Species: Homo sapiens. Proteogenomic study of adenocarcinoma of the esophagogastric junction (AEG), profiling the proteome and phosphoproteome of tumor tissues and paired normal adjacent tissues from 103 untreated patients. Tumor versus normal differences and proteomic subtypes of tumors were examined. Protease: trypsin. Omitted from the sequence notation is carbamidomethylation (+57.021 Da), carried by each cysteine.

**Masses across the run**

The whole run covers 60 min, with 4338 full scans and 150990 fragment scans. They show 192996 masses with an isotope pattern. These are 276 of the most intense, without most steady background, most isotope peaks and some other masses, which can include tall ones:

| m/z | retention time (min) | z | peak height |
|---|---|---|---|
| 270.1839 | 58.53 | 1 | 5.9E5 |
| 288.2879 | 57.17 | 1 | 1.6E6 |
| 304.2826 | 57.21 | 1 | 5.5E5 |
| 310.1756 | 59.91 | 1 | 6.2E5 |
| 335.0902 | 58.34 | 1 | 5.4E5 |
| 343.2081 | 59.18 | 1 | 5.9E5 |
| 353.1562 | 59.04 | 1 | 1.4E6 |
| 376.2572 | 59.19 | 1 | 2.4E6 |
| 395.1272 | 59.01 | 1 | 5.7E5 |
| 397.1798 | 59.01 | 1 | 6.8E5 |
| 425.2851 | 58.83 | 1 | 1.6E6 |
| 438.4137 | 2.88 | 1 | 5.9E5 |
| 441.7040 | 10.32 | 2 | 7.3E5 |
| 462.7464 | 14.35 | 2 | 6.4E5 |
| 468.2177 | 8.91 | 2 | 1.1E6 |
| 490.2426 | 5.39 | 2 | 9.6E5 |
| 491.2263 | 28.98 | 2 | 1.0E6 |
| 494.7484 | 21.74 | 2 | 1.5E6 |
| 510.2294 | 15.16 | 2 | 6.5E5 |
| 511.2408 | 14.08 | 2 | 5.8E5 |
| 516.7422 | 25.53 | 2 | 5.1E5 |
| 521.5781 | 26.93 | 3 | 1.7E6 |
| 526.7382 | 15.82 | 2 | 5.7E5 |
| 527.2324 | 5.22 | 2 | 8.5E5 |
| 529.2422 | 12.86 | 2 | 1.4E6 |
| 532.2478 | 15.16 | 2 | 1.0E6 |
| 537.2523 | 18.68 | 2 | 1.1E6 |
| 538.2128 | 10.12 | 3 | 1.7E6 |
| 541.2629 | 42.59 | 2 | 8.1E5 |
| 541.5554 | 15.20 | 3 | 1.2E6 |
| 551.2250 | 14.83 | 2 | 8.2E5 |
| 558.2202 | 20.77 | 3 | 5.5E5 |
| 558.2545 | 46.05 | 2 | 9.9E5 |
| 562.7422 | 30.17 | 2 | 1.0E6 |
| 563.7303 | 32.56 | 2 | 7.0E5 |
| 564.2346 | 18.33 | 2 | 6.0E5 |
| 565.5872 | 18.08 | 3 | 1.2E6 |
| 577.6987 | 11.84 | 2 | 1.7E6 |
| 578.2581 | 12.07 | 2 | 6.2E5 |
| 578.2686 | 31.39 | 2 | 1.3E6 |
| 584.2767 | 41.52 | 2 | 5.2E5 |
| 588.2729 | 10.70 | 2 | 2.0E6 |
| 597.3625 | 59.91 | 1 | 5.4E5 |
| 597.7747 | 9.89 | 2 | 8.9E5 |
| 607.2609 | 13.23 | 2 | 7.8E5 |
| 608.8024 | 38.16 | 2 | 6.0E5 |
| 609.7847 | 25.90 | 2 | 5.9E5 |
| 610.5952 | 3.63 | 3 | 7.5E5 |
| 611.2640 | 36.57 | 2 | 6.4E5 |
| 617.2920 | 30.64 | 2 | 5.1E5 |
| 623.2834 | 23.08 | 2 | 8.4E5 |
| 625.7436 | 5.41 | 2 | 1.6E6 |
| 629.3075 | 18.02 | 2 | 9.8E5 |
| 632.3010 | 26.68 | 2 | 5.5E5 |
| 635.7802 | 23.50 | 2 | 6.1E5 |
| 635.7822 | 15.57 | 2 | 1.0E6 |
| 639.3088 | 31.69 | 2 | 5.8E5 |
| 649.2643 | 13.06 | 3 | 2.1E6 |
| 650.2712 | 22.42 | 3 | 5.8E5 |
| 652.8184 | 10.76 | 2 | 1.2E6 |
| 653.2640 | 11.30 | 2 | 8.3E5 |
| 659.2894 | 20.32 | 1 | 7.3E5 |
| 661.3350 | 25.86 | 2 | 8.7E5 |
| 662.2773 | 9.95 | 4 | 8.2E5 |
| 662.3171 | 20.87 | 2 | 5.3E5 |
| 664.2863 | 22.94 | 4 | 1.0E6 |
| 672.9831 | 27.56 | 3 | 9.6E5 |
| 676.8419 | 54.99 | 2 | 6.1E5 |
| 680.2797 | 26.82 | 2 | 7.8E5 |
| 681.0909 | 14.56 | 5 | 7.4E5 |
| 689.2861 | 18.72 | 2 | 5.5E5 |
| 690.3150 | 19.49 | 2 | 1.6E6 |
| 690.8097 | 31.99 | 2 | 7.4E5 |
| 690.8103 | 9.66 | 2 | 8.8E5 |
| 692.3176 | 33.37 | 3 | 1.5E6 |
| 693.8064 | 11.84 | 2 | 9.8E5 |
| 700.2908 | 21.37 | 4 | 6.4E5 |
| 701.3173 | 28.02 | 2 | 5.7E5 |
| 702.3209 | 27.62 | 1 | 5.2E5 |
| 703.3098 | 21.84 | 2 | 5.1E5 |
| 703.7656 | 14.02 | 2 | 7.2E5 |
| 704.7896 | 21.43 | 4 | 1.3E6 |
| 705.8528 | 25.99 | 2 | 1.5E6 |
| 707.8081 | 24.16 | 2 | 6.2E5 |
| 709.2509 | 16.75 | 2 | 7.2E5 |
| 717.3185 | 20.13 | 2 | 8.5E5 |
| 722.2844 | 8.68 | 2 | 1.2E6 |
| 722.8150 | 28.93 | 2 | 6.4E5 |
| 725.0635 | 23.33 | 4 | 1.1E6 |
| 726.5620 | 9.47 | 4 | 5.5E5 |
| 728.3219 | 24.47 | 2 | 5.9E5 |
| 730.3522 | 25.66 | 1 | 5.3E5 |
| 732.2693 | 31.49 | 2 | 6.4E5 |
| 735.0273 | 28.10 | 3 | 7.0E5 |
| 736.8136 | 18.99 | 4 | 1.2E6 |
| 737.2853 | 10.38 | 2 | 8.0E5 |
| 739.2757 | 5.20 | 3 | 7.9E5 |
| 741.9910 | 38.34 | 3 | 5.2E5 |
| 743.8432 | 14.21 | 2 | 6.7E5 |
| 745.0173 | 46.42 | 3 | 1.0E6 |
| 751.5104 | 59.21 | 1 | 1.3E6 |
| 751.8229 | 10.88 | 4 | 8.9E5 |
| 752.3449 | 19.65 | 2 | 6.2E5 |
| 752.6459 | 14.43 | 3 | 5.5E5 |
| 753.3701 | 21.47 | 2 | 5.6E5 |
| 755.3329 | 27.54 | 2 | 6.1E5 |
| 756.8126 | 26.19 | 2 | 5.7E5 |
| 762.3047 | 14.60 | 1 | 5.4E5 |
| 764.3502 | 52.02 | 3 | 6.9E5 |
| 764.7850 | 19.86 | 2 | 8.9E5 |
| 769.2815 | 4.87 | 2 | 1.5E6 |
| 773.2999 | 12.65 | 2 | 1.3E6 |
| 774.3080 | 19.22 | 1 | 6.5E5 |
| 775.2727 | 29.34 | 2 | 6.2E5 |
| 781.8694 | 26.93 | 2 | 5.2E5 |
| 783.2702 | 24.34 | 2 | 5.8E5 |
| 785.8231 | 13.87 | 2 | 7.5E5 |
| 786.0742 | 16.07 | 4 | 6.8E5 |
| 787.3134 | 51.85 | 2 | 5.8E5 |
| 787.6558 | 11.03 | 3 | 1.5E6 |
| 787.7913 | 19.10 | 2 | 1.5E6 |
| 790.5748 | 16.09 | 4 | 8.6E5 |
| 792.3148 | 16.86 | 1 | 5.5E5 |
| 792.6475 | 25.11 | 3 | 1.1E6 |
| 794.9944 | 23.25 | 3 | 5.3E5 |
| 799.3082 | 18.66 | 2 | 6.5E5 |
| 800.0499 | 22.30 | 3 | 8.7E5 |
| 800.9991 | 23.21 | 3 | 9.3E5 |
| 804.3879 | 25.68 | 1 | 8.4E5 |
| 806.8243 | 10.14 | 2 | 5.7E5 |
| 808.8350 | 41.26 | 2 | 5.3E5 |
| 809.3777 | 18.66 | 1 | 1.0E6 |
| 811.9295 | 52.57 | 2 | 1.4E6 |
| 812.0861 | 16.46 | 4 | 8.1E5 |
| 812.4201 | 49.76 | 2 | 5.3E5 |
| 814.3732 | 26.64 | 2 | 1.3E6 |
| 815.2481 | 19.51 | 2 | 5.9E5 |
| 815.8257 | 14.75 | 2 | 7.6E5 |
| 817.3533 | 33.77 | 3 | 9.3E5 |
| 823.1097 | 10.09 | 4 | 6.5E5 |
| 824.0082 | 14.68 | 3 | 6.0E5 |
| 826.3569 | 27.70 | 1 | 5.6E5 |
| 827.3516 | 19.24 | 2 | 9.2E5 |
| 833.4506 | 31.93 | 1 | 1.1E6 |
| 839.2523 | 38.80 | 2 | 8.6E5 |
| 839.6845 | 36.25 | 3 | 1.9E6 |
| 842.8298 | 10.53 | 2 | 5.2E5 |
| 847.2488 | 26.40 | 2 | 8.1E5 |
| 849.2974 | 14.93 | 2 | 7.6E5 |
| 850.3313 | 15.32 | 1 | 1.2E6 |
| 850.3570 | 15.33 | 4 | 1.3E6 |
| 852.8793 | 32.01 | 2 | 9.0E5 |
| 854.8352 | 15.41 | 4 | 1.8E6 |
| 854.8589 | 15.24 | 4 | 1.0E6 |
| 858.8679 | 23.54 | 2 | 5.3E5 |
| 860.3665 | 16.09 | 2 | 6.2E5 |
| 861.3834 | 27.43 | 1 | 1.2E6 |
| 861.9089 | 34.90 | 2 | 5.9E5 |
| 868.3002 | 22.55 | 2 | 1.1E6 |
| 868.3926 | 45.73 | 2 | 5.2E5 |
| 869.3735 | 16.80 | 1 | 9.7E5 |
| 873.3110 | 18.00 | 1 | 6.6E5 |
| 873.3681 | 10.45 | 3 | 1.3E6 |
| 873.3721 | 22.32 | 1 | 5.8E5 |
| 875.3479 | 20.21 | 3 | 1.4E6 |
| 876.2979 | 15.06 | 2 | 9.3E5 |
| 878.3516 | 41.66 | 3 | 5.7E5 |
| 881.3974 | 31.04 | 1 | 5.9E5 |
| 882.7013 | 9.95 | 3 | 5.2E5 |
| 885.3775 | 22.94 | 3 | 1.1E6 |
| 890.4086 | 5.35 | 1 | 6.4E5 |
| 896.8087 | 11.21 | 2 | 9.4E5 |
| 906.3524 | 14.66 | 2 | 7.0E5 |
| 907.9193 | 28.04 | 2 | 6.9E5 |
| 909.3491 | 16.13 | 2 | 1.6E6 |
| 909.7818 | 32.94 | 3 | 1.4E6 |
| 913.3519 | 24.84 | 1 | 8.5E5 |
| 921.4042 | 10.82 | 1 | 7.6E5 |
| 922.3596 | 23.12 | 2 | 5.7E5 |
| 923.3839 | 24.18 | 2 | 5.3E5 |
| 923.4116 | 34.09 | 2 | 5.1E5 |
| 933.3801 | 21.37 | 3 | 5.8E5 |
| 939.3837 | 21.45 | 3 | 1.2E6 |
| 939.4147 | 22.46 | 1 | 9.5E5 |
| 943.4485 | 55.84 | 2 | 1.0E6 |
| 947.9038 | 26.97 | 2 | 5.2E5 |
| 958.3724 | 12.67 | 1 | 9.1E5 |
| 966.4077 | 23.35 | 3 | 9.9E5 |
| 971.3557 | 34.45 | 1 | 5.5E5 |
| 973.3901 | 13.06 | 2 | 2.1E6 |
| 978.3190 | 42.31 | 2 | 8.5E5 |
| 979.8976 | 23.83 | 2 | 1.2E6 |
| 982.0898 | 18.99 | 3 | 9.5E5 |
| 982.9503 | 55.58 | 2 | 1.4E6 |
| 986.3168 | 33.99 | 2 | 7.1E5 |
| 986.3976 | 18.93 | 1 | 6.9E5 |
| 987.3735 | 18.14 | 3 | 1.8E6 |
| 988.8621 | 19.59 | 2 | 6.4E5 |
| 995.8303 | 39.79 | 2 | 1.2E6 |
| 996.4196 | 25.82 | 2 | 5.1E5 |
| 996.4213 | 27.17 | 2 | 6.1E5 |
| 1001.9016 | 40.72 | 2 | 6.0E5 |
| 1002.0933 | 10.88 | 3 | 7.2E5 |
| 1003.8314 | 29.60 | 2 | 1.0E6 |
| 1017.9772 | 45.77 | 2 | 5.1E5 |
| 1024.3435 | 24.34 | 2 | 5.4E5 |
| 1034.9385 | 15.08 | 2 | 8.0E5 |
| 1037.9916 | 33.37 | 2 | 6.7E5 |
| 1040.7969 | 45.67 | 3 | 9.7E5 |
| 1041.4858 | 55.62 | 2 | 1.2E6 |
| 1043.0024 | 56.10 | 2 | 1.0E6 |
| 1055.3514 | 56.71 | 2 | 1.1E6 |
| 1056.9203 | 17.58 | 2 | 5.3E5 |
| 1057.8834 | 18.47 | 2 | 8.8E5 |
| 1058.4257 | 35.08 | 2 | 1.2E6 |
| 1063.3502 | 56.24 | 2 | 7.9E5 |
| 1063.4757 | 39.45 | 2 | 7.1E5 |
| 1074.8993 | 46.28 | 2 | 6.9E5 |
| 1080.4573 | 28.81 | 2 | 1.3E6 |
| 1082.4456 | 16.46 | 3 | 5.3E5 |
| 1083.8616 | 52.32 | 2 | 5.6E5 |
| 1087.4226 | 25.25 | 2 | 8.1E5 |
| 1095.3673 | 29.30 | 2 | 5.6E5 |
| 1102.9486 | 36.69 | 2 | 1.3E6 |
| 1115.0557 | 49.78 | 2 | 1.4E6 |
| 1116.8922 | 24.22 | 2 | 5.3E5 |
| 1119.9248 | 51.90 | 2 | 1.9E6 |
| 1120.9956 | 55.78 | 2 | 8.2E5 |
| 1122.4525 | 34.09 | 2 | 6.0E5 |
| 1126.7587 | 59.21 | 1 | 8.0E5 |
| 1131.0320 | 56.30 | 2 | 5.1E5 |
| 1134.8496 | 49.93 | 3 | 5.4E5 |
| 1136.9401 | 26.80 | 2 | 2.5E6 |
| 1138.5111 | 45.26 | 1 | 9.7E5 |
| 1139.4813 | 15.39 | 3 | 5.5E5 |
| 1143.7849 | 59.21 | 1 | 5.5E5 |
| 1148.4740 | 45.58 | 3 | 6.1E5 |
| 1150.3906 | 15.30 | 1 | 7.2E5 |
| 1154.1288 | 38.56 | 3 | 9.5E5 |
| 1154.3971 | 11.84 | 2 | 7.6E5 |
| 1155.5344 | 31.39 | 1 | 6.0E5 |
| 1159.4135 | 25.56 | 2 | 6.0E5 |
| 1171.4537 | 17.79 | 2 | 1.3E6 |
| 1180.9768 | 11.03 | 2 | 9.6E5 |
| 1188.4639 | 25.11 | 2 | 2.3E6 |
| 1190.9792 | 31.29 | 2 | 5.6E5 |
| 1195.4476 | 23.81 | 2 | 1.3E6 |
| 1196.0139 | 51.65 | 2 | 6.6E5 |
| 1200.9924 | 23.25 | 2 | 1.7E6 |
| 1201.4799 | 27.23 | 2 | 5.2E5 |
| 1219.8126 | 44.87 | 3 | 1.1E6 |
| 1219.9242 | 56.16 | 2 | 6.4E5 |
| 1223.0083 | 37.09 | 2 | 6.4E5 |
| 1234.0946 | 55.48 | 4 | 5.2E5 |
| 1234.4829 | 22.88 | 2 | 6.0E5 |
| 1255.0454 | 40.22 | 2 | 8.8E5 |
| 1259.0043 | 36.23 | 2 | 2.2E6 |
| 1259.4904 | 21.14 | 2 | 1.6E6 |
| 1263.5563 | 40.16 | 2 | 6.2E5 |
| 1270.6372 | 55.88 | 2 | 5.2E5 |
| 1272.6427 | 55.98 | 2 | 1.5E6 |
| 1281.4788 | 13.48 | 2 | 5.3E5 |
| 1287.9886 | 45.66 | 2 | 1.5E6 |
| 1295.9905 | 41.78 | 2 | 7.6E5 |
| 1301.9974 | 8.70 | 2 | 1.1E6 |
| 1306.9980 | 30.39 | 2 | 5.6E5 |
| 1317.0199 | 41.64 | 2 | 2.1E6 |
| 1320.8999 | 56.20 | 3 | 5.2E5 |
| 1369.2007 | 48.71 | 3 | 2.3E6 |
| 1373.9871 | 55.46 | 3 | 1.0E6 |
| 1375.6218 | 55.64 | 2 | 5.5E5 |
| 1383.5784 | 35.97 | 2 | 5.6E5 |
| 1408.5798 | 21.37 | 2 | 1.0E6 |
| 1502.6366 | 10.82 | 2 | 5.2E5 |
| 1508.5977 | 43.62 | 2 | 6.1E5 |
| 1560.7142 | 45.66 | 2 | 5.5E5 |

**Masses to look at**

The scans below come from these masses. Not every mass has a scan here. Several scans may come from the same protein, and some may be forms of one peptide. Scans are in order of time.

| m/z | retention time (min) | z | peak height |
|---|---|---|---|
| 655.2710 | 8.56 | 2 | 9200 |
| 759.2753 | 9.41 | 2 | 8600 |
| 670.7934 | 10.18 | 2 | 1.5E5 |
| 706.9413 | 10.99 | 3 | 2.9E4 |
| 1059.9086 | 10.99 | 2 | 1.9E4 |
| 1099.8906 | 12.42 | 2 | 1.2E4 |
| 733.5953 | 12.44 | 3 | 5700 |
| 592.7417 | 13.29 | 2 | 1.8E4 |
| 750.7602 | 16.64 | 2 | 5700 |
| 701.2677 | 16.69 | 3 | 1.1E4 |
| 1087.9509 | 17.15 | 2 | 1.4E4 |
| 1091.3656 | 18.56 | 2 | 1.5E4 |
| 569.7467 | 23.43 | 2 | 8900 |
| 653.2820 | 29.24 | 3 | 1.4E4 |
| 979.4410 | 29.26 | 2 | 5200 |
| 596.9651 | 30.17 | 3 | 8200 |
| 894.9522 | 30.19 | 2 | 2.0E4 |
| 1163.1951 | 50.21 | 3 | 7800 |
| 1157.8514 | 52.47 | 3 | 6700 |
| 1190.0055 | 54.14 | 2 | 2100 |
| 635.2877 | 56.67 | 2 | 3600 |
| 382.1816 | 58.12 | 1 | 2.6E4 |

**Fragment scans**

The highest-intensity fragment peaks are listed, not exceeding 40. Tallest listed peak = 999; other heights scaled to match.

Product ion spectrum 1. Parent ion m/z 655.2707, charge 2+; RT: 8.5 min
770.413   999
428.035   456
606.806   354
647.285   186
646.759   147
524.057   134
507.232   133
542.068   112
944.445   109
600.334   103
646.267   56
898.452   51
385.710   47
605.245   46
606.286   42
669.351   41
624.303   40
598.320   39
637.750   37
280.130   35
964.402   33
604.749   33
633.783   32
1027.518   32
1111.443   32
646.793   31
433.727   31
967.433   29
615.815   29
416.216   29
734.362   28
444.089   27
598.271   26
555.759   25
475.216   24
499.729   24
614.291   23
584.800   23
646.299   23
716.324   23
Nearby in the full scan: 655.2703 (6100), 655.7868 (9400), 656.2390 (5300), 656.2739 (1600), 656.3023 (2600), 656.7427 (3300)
Ions assigned:
ion	m/z
y9-98^2+	507.232
y10-98^2+	555.759
y10^2+	604.749
y10^2+ 13C	605.245
precursor-98^2+	606.286
precursor-18^2+	646.267
precursor-17^2+	646.759
y6-17	716.324
y8	944.445
y9	1111.443
Best candidate: TPS(+79.97)PNSNEQQK, good
Source protein: Differentially expressed in FDCP 6 homolog (DEF6, Q9H4E7)

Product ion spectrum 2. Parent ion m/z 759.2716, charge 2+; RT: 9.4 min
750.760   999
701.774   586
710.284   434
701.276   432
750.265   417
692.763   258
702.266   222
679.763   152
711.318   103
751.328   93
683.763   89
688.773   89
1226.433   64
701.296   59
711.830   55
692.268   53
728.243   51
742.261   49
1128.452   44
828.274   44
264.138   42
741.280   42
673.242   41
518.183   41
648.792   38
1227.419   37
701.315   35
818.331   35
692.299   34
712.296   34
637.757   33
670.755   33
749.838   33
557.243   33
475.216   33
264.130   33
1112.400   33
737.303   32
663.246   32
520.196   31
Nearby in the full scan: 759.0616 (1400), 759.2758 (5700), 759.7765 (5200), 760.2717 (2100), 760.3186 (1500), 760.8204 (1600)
Ions assigned:
ion	m/z
a2	264.138
b4-18	518.183
y5	673.242
precursor-98^2+	710.284
precursor-18^2+	750.265
precursor-17^2+	750.760
b7-17	828.274
y10-98	1128.452
y10	1226.433
Best candidate: QYDEDGHTS(+79.97)EEK, tentative; alternatively QYDEDGHT(+79.97)SEEK, speculative
Same sequence; the site is what is uncertain.
Source protein: Kinesin light chain 4 (KLC4, Q9NSK0), if the peptide is right

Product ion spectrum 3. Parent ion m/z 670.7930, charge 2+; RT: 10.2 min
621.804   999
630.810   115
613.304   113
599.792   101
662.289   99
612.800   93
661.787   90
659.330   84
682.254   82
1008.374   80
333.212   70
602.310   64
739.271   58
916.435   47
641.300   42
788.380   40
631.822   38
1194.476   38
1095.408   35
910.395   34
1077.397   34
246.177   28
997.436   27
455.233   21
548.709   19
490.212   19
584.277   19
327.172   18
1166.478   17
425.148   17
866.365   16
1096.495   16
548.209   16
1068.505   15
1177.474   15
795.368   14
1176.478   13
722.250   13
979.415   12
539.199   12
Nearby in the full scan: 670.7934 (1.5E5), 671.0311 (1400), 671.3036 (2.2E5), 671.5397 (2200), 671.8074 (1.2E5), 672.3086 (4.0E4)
Ions assigned:
ion	m/z
y2	246.177
b3-98	327.172
y3	333.212
b3	425.148
b4-98	455.233
b10-18^2+	539.199
b10^2+	548.209
b10^2+ 13C	548.709
b5-98	584.277
y6	602.310
precursor-98^2+	621.804
b6-98	641.300
y7	659.330
precursor-18^2+	661.787
precursor-17^2+	662.289
b5	682.254
b6-17	722.250
b6	739.271
y8	788.380
b8-98	795.368
b9-98	910.395
y9	916.435
b10-98	997.436
b9	1008.374
b10-18	1077.397
b10	1095.408
b11-98	1096.495
y11-18	1166.478
b11-18	1176.478
b11-18 13C	1177.474
b11	1194.476
Best candidate: RTS(+79.97)QEGPGDSVK, fair; alternatively RT(+79.97)SQEGPGDSVK, speculative
Same sequence; the site is what is uncertain.
Source protein: Kinesin light chain 4 (KLC4, Q9NSK0)

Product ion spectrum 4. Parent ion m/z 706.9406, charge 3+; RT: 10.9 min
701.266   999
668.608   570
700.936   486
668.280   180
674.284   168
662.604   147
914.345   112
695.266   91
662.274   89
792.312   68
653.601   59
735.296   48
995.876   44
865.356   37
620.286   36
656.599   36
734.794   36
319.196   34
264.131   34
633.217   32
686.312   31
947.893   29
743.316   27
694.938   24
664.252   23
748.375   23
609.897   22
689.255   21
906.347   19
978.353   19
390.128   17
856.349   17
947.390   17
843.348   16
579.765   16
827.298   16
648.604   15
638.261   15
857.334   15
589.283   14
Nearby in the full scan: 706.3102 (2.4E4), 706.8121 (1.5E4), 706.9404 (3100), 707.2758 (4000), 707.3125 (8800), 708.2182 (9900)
Ions assigned:
ion	m/z
a2	264.131
y3	319.196
b3-17	390.128
y16^3+	609.897
y6	620.286
b5-18	633.217
y17^3+	664.252
precursor-98^3+	674.284
precursor-18^3+	700.936
precursor-17^3+	701.266
y13^2+	734.794
y13^2+ 13C	735.296
y14-98^2+	743.316
y7	748.375
y14^2+	792.312
b7-18	827.298
y16-98^2+	865.356
y16^2+	914.345
y17^2+	995.876
Best candidate: QYDEDGHTS(+79.97)EEKEGDATK, tentative; alternatively QYDEDGHT(+79.97)SEEKEGDATK, speculative
Same sequence; the site is what is uncertain.
Source protein: Kinesin light chain 4 (KLC4, Q9NSK0)

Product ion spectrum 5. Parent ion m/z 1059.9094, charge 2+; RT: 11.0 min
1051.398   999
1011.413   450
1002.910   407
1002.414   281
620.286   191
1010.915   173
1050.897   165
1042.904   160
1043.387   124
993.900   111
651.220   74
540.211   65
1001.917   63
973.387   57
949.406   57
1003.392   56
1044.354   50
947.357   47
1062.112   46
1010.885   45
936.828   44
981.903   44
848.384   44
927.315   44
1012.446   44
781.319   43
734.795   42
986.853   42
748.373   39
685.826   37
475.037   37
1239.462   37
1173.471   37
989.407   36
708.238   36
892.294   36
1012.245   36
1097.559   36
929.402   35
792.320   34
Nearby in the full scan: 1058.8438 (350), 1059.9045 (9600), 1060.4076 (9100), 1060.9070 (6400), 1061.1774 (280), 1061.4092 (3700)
Ions assigned:
ion	m/z
y6	620.286
b5	651.220
y13-98^2+	685.826
b6	708.238
y13^2+	734.795
y7	748.373
y14^2+	792.320
b15-17^2+	892.294
b16-18^2+	927.315
b17^2+	986.853
precursor-98^2+	1010.915
precursor-18^2+	1050.897
precursor-17^2+	1051.398
y10	1173.471
Best candidate: QYDEDGHTS(+79.97)EEKEGDATK, fair; alternatively QYDEDGHT(+79.97)SEEKEGDATK, speculative
Same sequence; the site is what is uncertain.
Source protein: Kinesin light chain 4 (KLC4, Q9NSK0)

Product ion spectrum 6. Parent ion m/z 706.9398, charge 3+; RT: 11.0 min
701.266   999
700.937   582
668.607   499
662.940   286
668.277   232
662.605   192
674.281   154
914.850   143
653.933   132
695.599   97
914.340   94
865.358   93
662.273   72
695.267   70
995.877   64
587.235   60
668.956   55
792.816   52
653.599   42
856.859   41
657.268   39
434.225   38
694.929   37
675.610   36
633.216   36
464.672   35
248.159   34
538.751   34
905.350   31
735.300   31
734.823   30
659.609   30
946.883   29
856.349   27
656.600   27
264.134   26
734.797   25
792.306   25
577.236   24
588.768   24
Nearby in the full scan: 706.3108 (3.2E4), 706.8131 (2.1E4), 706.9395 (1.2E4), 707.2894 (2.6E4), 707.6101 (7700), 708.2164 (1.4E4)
Ions assigned:
ion	m/z
y2	248.159
a2	264.134
y4	434.225
b8-18^2+	464.672
y10^2+	587.235
y11-98^2+	588.768
b5-18	633.216
precursor-98^3+	674.281
precursor-18^3+	700.937
precursor-17^3+	701.266
y13^2+	734.797
y13^2+ 13C	735.300
y14^2+	792.306
y16-98^2+	865.358
y16^2+	914.340
y16^2+ 13C	914.850
y17-98^2+	946.883
y17^2+	995.877
Best candidate: QYDEDGHTS(+79.97)EEKEGDATK, fair; alternatively QYDEDGHT(+79.97)SEEKEGDATK, speculative
Same sequence; the site is what is uncertain.
Source protein: Kinesin light chain 4 (KLC4, Q9NSK0)

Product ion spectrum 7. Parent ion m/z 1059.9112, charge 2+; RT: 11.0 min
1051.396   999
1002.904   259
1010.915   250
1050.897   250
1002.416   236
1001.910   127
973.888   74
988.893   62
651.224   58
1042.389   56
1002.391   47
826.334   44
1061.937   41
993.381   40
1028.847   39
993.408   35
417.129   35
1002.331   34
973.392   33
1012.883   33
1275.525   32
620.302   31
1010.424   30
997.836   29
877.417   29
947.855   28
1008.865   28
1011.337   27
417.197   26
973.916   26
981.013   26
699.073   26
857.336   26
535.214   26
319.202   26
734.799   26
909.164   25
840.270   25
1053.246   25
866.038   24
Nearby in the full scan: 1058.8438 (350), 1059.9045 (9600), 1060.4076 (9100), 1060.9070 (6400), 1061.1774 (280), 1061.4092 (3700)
Ions assigned:
ion	m/z
y3	319.202
y4-17	417.197
b5	651.224
y13^2+	734.799
y8	877.417
precursor-98^2+	1010.915
precursor-18^2+	1050.897
precursor-17^2+	1051.396
Best candidate: QYDEDGHTS(+79.97)EEKEGDATK, tentative; alternatively QYDEDGHT(+79.97)SEEKEGDATK, speculative
Same sequence; the site is what is uncertain.
Source protein: Kinesin light chain 4 (KLC4, Q9NSK0), if the peptide is right

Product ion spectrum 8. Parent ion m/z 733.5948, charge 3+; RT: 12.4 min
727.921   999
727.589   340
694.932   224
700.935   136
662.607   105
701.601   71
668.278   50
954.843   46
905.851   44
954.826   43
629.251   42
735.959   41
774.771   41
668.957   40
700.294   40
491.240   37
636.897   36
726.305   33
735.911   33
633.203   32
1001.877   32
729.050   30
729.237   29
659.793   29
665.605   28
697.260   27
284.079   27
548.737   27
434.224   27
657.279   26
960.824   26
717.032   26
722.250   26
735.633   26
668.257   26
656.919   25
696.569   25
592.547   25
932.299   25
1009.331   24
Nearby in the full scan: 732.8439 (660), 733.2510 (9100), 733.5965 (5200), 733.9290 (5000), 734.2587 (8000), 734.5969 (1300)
Ions assigned:
ion	m/z
y4	434.224
y5	491.240
b5-18	633.203
precursor-98^3+	700.935
precursor-18^3+	727.589
precursor-17^3+	727.921
y13^2+	774.771
b15-17^2+	932.299
Best candidate: QYDEDGHT(+79.97)S(+79.97)EEKEGDATK, speculative; alternatively QY(+79.97)DEDGHTS(+79.97)EEKEGDATK, speculative; alternatively QY(+79.97)DEDGHT(+79.97)SEEKEGDATK, speculative
Same sequence; the site is what is uncertain.
Source protein: Kinesin light chain 4 (KLC4, Q9NSK0), if the peptide is right

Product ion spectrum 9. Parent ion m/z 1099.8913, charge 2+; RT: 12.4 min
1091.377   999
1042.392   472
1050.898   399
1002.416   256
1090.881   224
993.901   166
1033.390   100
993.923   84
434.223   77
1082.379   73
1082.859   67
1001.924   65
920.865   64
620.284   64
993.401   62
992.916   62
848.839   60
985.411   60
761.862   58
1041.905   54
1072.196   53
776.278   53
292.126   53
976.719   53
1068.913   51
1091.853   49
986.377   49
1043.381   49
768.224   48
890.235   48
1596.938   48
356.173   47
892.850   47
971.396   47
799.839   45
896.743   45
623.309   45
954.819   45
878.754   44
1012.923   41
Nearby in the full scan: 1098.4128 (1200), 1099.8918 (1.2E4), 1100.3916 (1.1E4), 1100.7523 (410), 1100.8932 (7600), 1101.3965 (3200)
Ions assigned:
ion	m/z
b2	292.126
y4	434.223
y6	620.284
precursor-98^2+	1050.898
precursor-18^2+	1090.881
precursor-17^2+	1091.377
Best candidate: QYDEDGHT(+79.97)S(+79.97)EEKEGDATK, speculative; alternatively QY(+79.97)DEDGHTS(+79.97)EEKEGDATK, speculative; alternatively QYDEDGHTS(+79.97)EEKEGDAT(+79.97)K, speculative; alternatively QY(+79.97)DEDGHT(+79.97)SEEKEGDATK, speculative
Same sequence; the site is what is uncertain.
Source protein: Kinesin light chain 4 (KLC4, Q9NSK0), if the peptide is right

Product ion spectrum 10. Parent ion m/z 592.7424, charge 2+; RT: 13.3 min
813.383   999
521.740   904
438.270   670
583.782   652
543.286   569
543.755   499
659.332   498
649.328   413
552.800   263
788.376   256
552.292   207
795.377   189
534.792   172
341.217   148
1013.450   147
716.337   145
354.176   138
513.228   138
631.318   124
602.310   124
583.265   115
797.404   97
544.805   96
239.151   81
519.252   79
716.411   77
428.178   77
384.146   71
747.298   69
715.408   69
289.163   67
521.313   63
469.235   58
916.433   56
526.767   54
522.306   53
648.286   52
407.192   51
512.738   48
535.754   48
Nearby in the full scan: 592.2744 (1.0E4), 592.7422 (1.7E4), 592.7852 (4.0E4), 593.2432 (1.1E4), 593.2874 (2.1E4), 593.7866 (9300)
Ions assigned:
ion	m/z
b4-98	428.178
precursor-98^2+	543.755
y6	602.310
y7	659.332
y8	788.376
y9	916.433
Best candidate: TS(+79.97)QEGPGDSVK, tentative; alternatively T(+79.97)SQEGPGDSVK, speculative
Same sequence; the site is what is uncertain.
Source protein: Kinesin light chain 4 (KLC4, Q9NSK0)

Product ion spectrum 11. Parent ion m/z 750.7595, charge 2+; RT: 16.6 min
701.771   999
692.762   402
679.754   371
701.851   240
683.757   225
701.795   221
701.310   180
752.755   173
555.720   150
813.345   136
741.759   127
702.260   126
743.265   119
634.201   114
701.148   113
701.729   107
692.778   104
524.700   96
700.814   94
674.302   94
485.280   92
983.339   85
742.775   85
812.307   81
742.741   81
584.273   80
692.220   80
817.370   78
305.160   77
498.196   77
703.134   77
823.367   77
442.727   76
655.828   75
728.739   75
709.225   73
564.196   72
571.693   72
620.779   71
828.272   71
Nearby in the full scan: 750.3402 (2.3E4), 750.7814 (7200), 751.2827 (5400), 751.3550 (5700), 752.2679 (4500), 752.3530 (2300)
Ions assigned:
ion	m/z
b10-98^2+	564.196
b5	634.201
precursor-98^2+	701.771
precursor-18^2+	741.759
b7	828.272
Best candidate: (-17.03)-QYDEDGHTS(+79.97)EEK, fair; alternatively (-17.03)-QYDEDGHT(+79.97)SEEK, speculative
Same sequence; the site is what is uncertain.
Source protein: Kinesin light chain 4 (KLC4, Q9NSK0)

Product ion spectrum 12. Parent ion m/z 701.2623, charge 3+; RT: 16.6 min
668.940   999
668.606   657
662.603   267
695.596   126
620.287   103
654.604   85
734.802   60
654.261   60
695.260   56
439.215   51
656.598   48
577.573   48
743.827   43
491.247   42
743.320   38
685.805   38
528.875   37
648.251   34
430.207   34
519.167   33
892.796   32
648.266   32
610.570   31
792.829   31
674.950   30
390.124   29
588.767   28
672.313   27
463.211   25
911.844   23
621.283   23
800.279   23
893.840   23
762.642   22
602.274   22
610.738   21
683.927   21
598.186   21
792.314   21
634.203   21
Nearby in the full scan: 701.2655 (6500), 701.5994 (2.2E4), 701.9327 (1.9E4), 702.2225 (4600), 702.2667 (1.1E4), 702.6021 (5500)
Ions assigned:
ion	m/z
b3	390.124
y8-18^2+	430.207
y8^2+	439.215
y5	491.247
b4	519.167
y11-98^2+	588.767
y6-18	602.274
y6	620.287
b5	634.203
precursor-98^3+	668.606
precursor-98^3+ 13C	668.940
y13-98^2+	685.805
precursor-18^3+	695.260
precursor-17^3+	695.596
y13^2+	734.802
y14-98^2+	743.320
y14-98^2+ 13C	743.827
y14^2+	792.314
Best candidate: (-17.03)-QYDEDGHTS(+79.97)EEKEGDATK, tentative; alternatively (-17.03)-QYDEDGHT(+79.97)SEEKEGDATK, speculative
Same sequence; the site is what is uncertain.
Source protein: Kinesin light chain 4 (KLC4, Q9NSK0)

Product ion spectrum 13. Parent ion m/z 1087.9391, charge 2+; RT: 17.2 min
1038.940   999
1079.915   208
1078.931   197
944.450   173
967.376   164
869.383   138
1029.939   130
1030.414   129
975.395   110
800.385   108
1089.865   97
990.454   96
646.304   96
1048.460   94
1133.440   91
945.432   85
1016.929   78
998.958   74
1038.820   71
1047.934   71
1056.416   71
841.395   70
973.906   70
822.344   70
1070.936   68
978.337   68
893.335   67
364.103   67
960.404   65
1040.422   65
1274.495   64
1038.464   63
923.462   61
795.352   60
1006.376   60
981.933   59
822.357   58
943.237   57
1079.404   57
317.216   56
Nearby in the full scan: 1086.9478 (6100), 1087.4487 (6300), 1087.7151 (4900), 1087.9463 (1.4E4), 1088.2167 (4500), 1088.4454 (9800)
Ions assigned:
ion	m/z
y5	646.304
y8	944.450
b8	967.376
b17-17^2+	1006.376
precursor-98^2+	1038.940
precursor-18^2+	1078.931
precursor-17^2+	1079.404
b10-98	1133.440
Best candidate: WGS(+79.97)QGNRTPS(+79.97)PNSNEQQK, tentative; alternatively WGSQGNRT(+79.97)PS(+79.97)PNSNEQQK, speculative
Same sequence; the site is what is uncertain.
Source protein: Differentially expressed in FDCP 6 homolog (DEF6, Q9H4E7), if the peptide is right

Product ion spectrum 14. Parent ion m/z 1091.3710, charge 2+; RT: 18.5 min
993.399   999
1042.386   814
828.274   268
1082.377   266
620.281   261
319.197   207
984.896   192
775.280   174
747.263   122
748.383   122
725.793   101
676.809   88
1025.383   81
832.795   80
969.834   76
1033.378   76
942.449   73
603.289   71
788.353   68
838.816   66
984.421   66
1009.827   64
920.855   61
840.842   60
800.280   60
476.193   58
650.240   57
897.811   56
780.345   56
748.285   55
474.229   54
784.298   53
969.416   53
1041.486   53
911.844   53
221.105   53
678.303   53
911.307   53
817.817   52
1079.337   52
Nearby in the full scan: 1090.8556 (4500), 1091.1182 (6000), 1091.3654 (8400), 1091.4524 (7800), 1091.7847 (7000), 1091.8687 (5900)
Ions assigned:
ion	m/z
y3	319.197
y6	620.281
y13-98^2+	725.793
y7	748.383
a7	800.280
b7	828.274
b8-98	911.307
b17-17^2+	1009.827
precursor-98^2+	1042.386
precursor-18^2+	1082.377
Best candidate: (-17.03)-QYDEDGHT(+79.97)S(+79.97)EEKEGDATK, good
Source protein: Kinesin light chain 4 (KLC4, Q9NSK0)

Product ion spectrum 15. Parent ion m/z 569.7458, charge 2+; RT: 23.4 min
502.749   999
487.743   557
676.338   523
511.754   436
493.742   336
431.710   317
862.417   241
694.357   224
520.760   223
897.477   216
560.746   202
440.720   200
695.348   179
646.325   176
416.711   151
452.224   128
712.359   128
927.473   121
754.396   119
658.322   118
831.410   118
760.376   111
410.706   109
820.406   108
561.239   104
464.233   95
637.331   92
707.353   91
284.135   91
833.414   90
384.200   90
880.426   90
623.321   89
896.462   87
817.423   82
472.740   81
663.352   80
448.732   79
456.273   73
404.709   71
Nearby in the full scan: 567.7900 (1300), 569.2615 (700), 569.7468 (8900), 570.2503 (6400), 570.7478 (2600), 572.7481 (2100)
Ions assigned: -
Best candidate: no peptide assigned

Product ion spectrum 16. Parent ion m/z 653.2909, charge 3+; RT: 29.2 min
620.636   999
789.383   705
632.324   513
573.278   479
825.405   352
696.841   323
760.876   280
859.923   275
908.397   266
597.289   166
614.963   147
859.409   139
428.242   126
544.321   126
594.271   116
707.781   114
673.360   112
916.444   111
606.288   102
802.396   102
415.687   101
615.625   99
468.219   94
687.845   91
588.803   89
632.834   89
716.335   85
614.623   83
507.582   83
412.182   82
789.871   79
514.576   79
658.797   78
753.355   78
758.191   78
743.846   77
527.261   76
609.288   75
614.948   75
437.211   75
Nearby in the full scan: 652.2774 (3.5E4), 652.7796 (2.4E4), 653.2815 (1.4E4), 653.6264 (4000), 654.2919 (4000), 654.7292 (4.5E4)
Ions assigned:
ion	m/z
int GQEP	412.182
b6-98	468.219
y10^2+	527.261
y6	544.321
b12-98^2+	594.271
precursor-98^3+	620.636
y12^2+	632.324
b13-98^2+	658.797
y7	673.360
y13-18^2+	687.845
y13^2+	696.841
b13^2+	707.781
y14^2+	760.876
y15^2+	789.383
y8	802.396
y17-98^2+	859.409
y17^2+	908.397
y9	916.444
Best candidate: AAS(+79.97)AGQEPLHNEELAGAGR, firm
Source protein: DDRGK domain-containing protein 1 (DDRGK1, Q96HY6)

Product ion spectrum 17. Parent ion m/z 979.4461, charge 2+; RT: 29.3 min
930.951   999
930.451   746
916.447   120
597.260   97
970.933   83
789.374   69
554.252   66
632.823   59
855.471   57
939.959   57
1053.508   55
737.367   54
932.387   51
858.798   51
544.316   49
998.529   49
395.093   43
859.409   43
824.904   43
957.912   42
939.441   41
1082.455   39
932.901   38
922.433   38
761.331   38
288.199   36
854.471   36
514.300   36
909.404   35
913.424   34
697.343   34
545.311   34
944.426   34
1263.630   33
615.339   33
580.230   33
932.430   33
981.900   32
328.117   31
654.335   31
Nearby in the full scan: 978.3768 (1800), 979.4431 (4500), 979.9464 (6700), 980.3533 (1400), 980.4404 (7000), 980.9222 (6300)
The same neutral mass as scan 16, in a different charge state and at about the same time. Recurring here: scan 16's y6, y9 and y15^2+.
Ions assigned:
ion	m/z
y6	544.316
b7-98	597.260
y15^2+	789.374
y16^2+	824.904
y17-98^2+	859.409
y9	916.447
precursor-98^2+	930.451
precursor-98^2+ 13C	930.951
precursor-17^2+	970.933
y10	1053.508
y12	1263.630
Best candidate: AAS(+79.97)AGQEPLHNEELAGAGR, good
Source protein: DDRGK domain-containing protein 1 (DDRGK1, Q96HY6)

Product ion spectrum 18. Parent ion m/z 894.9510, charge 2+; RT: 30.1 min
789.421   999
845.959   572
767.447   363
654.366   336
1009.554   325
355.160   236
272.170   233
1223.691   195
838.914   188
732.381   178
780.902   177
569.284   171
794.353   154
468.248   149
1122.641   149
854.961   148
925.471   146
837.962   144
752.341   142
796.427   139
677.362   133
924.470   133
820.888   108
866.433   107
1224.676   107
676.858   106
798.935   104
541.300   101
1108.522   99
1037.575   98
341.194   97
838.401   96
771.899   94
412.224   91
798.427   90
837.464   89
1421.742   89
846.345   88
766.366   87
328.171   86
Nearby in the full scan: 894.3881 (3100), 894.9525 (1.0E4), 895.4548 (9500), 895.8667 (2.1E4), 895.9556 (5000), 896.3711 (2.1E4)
Ions assigned:
ion	m/z
y2	272.170
y3-98	341.194
int PQE	355.160
y4-98	412.224
b4	468.248
b5	569.284
y6-98	654.366
y12-98^2+	676.858
y12-98^2+ 13C	677.362
y6	752.341
y7-98	767.447
y14-98^2+	789.421
b7	796.427
y14^2+	838.401
precursor-98^2+	845.959
b8	924.470
b8 13C	925.471
y9-98	1009.554
b9	1037.575
y10-98	1122.641
y11-98	1223.691
Best candidate: IPQETLNQINKAS(+79.97)PR, firm
Source protein: Translocon-associated protein subunit alpha (SSR1, P43307)

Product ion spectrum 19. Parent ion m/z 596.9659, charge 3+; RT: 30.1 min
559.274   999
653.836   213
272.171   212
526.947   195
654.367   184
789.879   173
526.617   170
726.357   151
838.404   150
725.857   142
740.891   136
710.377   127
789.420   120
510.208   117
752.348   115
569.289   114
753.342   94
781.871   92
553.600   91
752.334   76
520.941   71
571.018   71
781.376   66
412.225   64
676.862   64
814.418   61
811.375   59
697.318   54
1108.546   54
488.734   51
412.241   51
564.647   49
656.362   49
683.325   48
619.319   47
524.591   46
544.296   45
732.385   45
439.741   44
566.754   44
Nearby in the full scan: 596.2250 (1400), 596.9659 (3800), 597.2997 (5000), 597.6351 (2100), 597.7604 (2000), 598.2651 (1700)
Same neutral mass as scan 18, in a different charge state and at about the same time. The peaks in common include that scan's b5, y2, y6 and y14^2+.
Ions assigned:
ion	m/z
y2	272.171
y4-98	412.225
y8-17^2+	488.734
y4	510.208
y14^3+	559.274
b5	569.289
y6-98	654.367
y12-98^2+	676.862
b13-98^2+	710.377
y12^2+	725.857
y12^2+ 13C	726.357
y13-98^2+	740.891
y6	752.348
y13-17^2+	781.376
y13-17^2+ 13C	781.871
y14-98^2+	789.420
y13^2+	789.879
y14^2+	838.404
Best candidate: IPQETLNQINKAS(+79.97)PR, firm
Source protein: Translocon-associated protein subunit alpha (SSR1, P43307)

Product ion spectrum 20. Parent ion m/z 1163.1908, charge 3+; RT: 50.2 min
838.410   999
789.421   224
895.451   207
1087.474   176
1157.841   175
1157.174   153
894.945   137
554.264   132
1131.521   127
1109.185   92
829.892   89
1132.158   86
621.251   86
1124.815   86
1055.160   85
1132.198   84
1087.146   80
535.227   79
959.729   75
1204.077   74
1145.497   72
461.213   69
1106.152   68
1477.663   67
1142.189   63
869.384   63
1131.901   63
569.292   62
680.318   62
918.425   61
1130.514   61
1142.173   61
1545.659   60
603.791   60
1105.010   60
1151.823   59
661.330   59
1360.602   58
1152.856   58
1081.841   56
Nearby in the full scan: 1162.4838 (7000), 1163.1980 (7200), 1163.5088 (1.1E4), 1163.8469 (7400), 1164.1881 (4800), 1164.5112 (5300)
Ions assigned:
ion	m/z
y9^2+	554.264
int PQETL	569.292
b6	621.251
y11^2+	661.330
y14-98^2+	789.421
y14-17^2+	829.892
y14^2+	838.410
y15^2+	894.945
y15^2+ 13C	895.451
y28^3+	1087.146
y28^3+ 13C	1087.474
y18^2+	1105.010
precursor-98^3+	1130.514
precursor-18^3+	1157.174
y25^2+	1477.663
Best candidate: VEM(+15.99)GTSSQNDVDM(+15.99)SWIPQETLNQINKAS(+79.97)PR, tentative
Source protein: Translocon-associated protein subunit alpha (SSR1, P43307), if the peptide is right

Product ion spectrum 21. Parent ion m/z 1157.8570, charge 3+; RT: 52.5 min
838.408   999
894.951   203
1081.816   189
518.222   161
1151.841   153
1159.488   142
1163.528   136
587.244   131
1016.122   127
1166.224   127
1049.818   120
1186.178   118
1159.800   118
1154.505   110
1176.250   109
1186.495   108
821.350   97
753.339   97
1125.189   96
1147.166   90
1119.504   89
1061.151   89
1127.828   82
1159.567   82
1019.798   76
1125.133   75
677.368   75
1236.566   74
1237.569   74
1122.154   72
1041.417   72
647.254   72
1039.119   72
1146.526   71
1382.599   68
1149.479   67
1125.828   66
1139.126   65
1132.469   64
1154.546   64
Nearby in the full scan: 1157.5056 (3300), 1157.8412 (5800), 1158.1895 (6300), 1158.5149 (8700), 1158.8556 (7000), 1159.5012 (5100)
Ions assigned:
ion	m/z
b5	518.222
b6-18	587.244
y14^2+	838.408
y15^2+	894.951
y28^3+	1081.816
precursor-98^3+	1125.189
precursor-18^3+	1151.841
Best candidate: VEMGTSSQNDVDM(+15.99)SWIPQETLNQINKAS(+79.97)PR, tentative
Source protein: Translocon-associated protein subunit alpha (SSR1, P43307), if the peptide is right

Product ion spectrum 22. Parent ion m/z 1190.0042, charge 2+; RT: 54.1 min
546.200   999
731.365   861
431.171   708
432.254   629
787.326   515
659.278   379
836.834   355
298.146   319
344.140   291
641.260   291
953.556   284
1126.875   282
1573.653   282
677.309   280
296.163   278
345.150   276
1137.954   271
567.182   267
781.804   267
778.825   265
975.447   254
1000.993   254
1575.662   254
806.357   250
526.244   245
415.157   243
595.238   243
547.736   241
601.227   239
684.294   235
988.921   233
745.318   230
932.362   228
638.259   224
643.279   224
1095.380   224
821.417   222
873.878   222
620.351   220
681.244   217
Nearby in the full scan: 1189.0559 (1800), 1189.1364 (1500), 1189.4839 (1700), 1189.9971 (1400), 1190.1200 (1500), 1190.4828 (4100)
Ions assigned:
ion	m/z
b3-18	298.146
b4	431.171
y4	432.254
b5	546.200
b6	659.278
y7	731.365
y14-17^2+	778.825
y14^2+	787.326
b7	806.357
y9	975.447
y14	1573.653
Best candidate: DSLDDLFPNEEEEDPSN(+0.98)GLSR, good
Source protein: Kinesin light chain 4 (KLC4, Q9NSK0)

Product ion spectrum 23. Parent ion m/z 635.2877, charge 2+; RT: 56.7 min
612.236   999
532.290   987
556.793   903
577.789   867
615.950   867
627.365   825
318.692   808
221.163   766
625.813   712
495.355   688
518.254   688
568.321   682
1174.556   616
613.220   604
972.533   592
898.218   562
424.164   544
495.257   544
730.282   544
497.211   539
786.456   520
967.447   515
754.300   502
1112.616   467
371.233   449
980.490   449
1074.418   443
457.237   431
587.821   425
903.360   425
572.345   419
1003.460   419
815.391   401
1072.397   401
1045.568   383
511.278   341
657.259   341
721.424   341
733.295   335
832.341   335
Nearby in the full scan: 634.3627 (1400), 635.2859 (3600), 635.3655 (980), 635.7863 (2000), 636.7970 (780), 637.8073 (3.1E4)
Ions assigned: -
Best candidate: none found

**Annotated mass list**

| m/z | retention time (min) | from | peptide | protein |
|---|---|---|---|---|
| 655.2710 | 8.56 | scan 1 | TPS(+79.97)PNSNEQQK | DEF6 |
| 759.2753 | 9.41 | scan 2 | QYDEDGHTS(+79.97)EEK (only a guess) | KLC4, if the peptide is right |
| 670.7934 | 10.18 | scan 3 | RTS(+79.97)QEGPGDSVK (site uncertain) | KLC4 |
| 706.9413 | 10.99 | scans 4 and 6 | QYDEDGHTS(+79.97)EEKEGDATK (site uncertain) | KLC4 |
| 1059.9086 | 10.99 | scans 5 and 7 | QYDEDGHTS(+79.97)EEKEGDATK (site uncertain) | KLC4 |
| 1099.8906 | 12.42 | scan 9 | QYDEDGHT(+79.97)S(+79.97)EEKEGDATK (only a guess) | KLC4, if the peptide is right |
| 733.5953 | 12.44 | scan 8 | QYDEDGHT(+79.97)S(+79.97)EEKEGDATK (only a guess) | KLC4, if the peptide is right |
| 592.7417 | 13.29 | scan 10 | TS(+79.97)QEGPGDSVK (site uncertain) | KLC4 |
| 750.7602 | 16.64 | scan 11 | (-17.03)-QYDEDGHTS(+79.97)EEK (site uncertain) | KLC4 |
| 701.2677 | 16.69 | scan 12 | (-17.03)-QYDEDGHTS(+79.97)EEKEGDATK (site uncertain) | KLC4 |
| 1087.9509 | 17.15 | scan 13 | WGS(+79.97)QGNRTPS(+79.97)PNSNEQQK (only a guess) | DEF6, if the peptide is right |
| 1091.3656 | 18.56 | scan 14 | (-17.03)-QYDEDGHT(+79.97)S(+79.97)EEKEGDATK | KLC4 |
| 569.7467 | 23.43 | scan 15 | no label | - |
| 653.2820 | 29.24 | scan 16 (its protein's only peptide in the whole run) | AAS(+79.97)AGQEPLHNEELAGAGR | DDRGK1 (rests on one peptide) |
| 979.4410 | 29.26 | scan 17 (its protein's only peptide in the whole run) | AAS(+79.97)AGQEPLHNEELAGAGR | DDRGK1 (rests on one peptide) |
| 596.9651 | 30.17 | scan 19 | IPQETLNQINKAS(+79.97)PR | SSR1 |
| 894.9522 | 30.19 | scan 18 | IPQETLNQINKAS(+79.97)PR | SSR1 |
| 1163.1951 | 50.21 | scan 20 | VEM(+15.99)GTSSQNDVDM(+15.99)SWIPQETLNQINKAS(+79.97)PR (uncertain) | SSR1, if the peptide is right |
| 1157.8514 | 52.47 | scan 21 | VEMGTSSQNDVDM(+15.99)SWIPQETLNQINKAS(+79.97)PR (uncertain) | SSR1, if the peptide is right |
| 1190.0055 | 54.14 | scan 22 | DSLDDLFPNEEEEDPSN(+0.98)GLSR | KLC4 |
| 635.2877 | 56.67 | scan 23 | no label | - |
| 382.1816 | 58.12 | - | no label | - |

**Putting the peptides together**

- Scans 3, 4, 5, 6, 10, 11, 12, 14 and 22: 5 peptides of Kinesin light chain 4 (KLC4, Q9NSK0). These scans cover residues 155-193 and 517-528 of its 619 residues. Scans 2, 7, 8 and 9 may belong here too.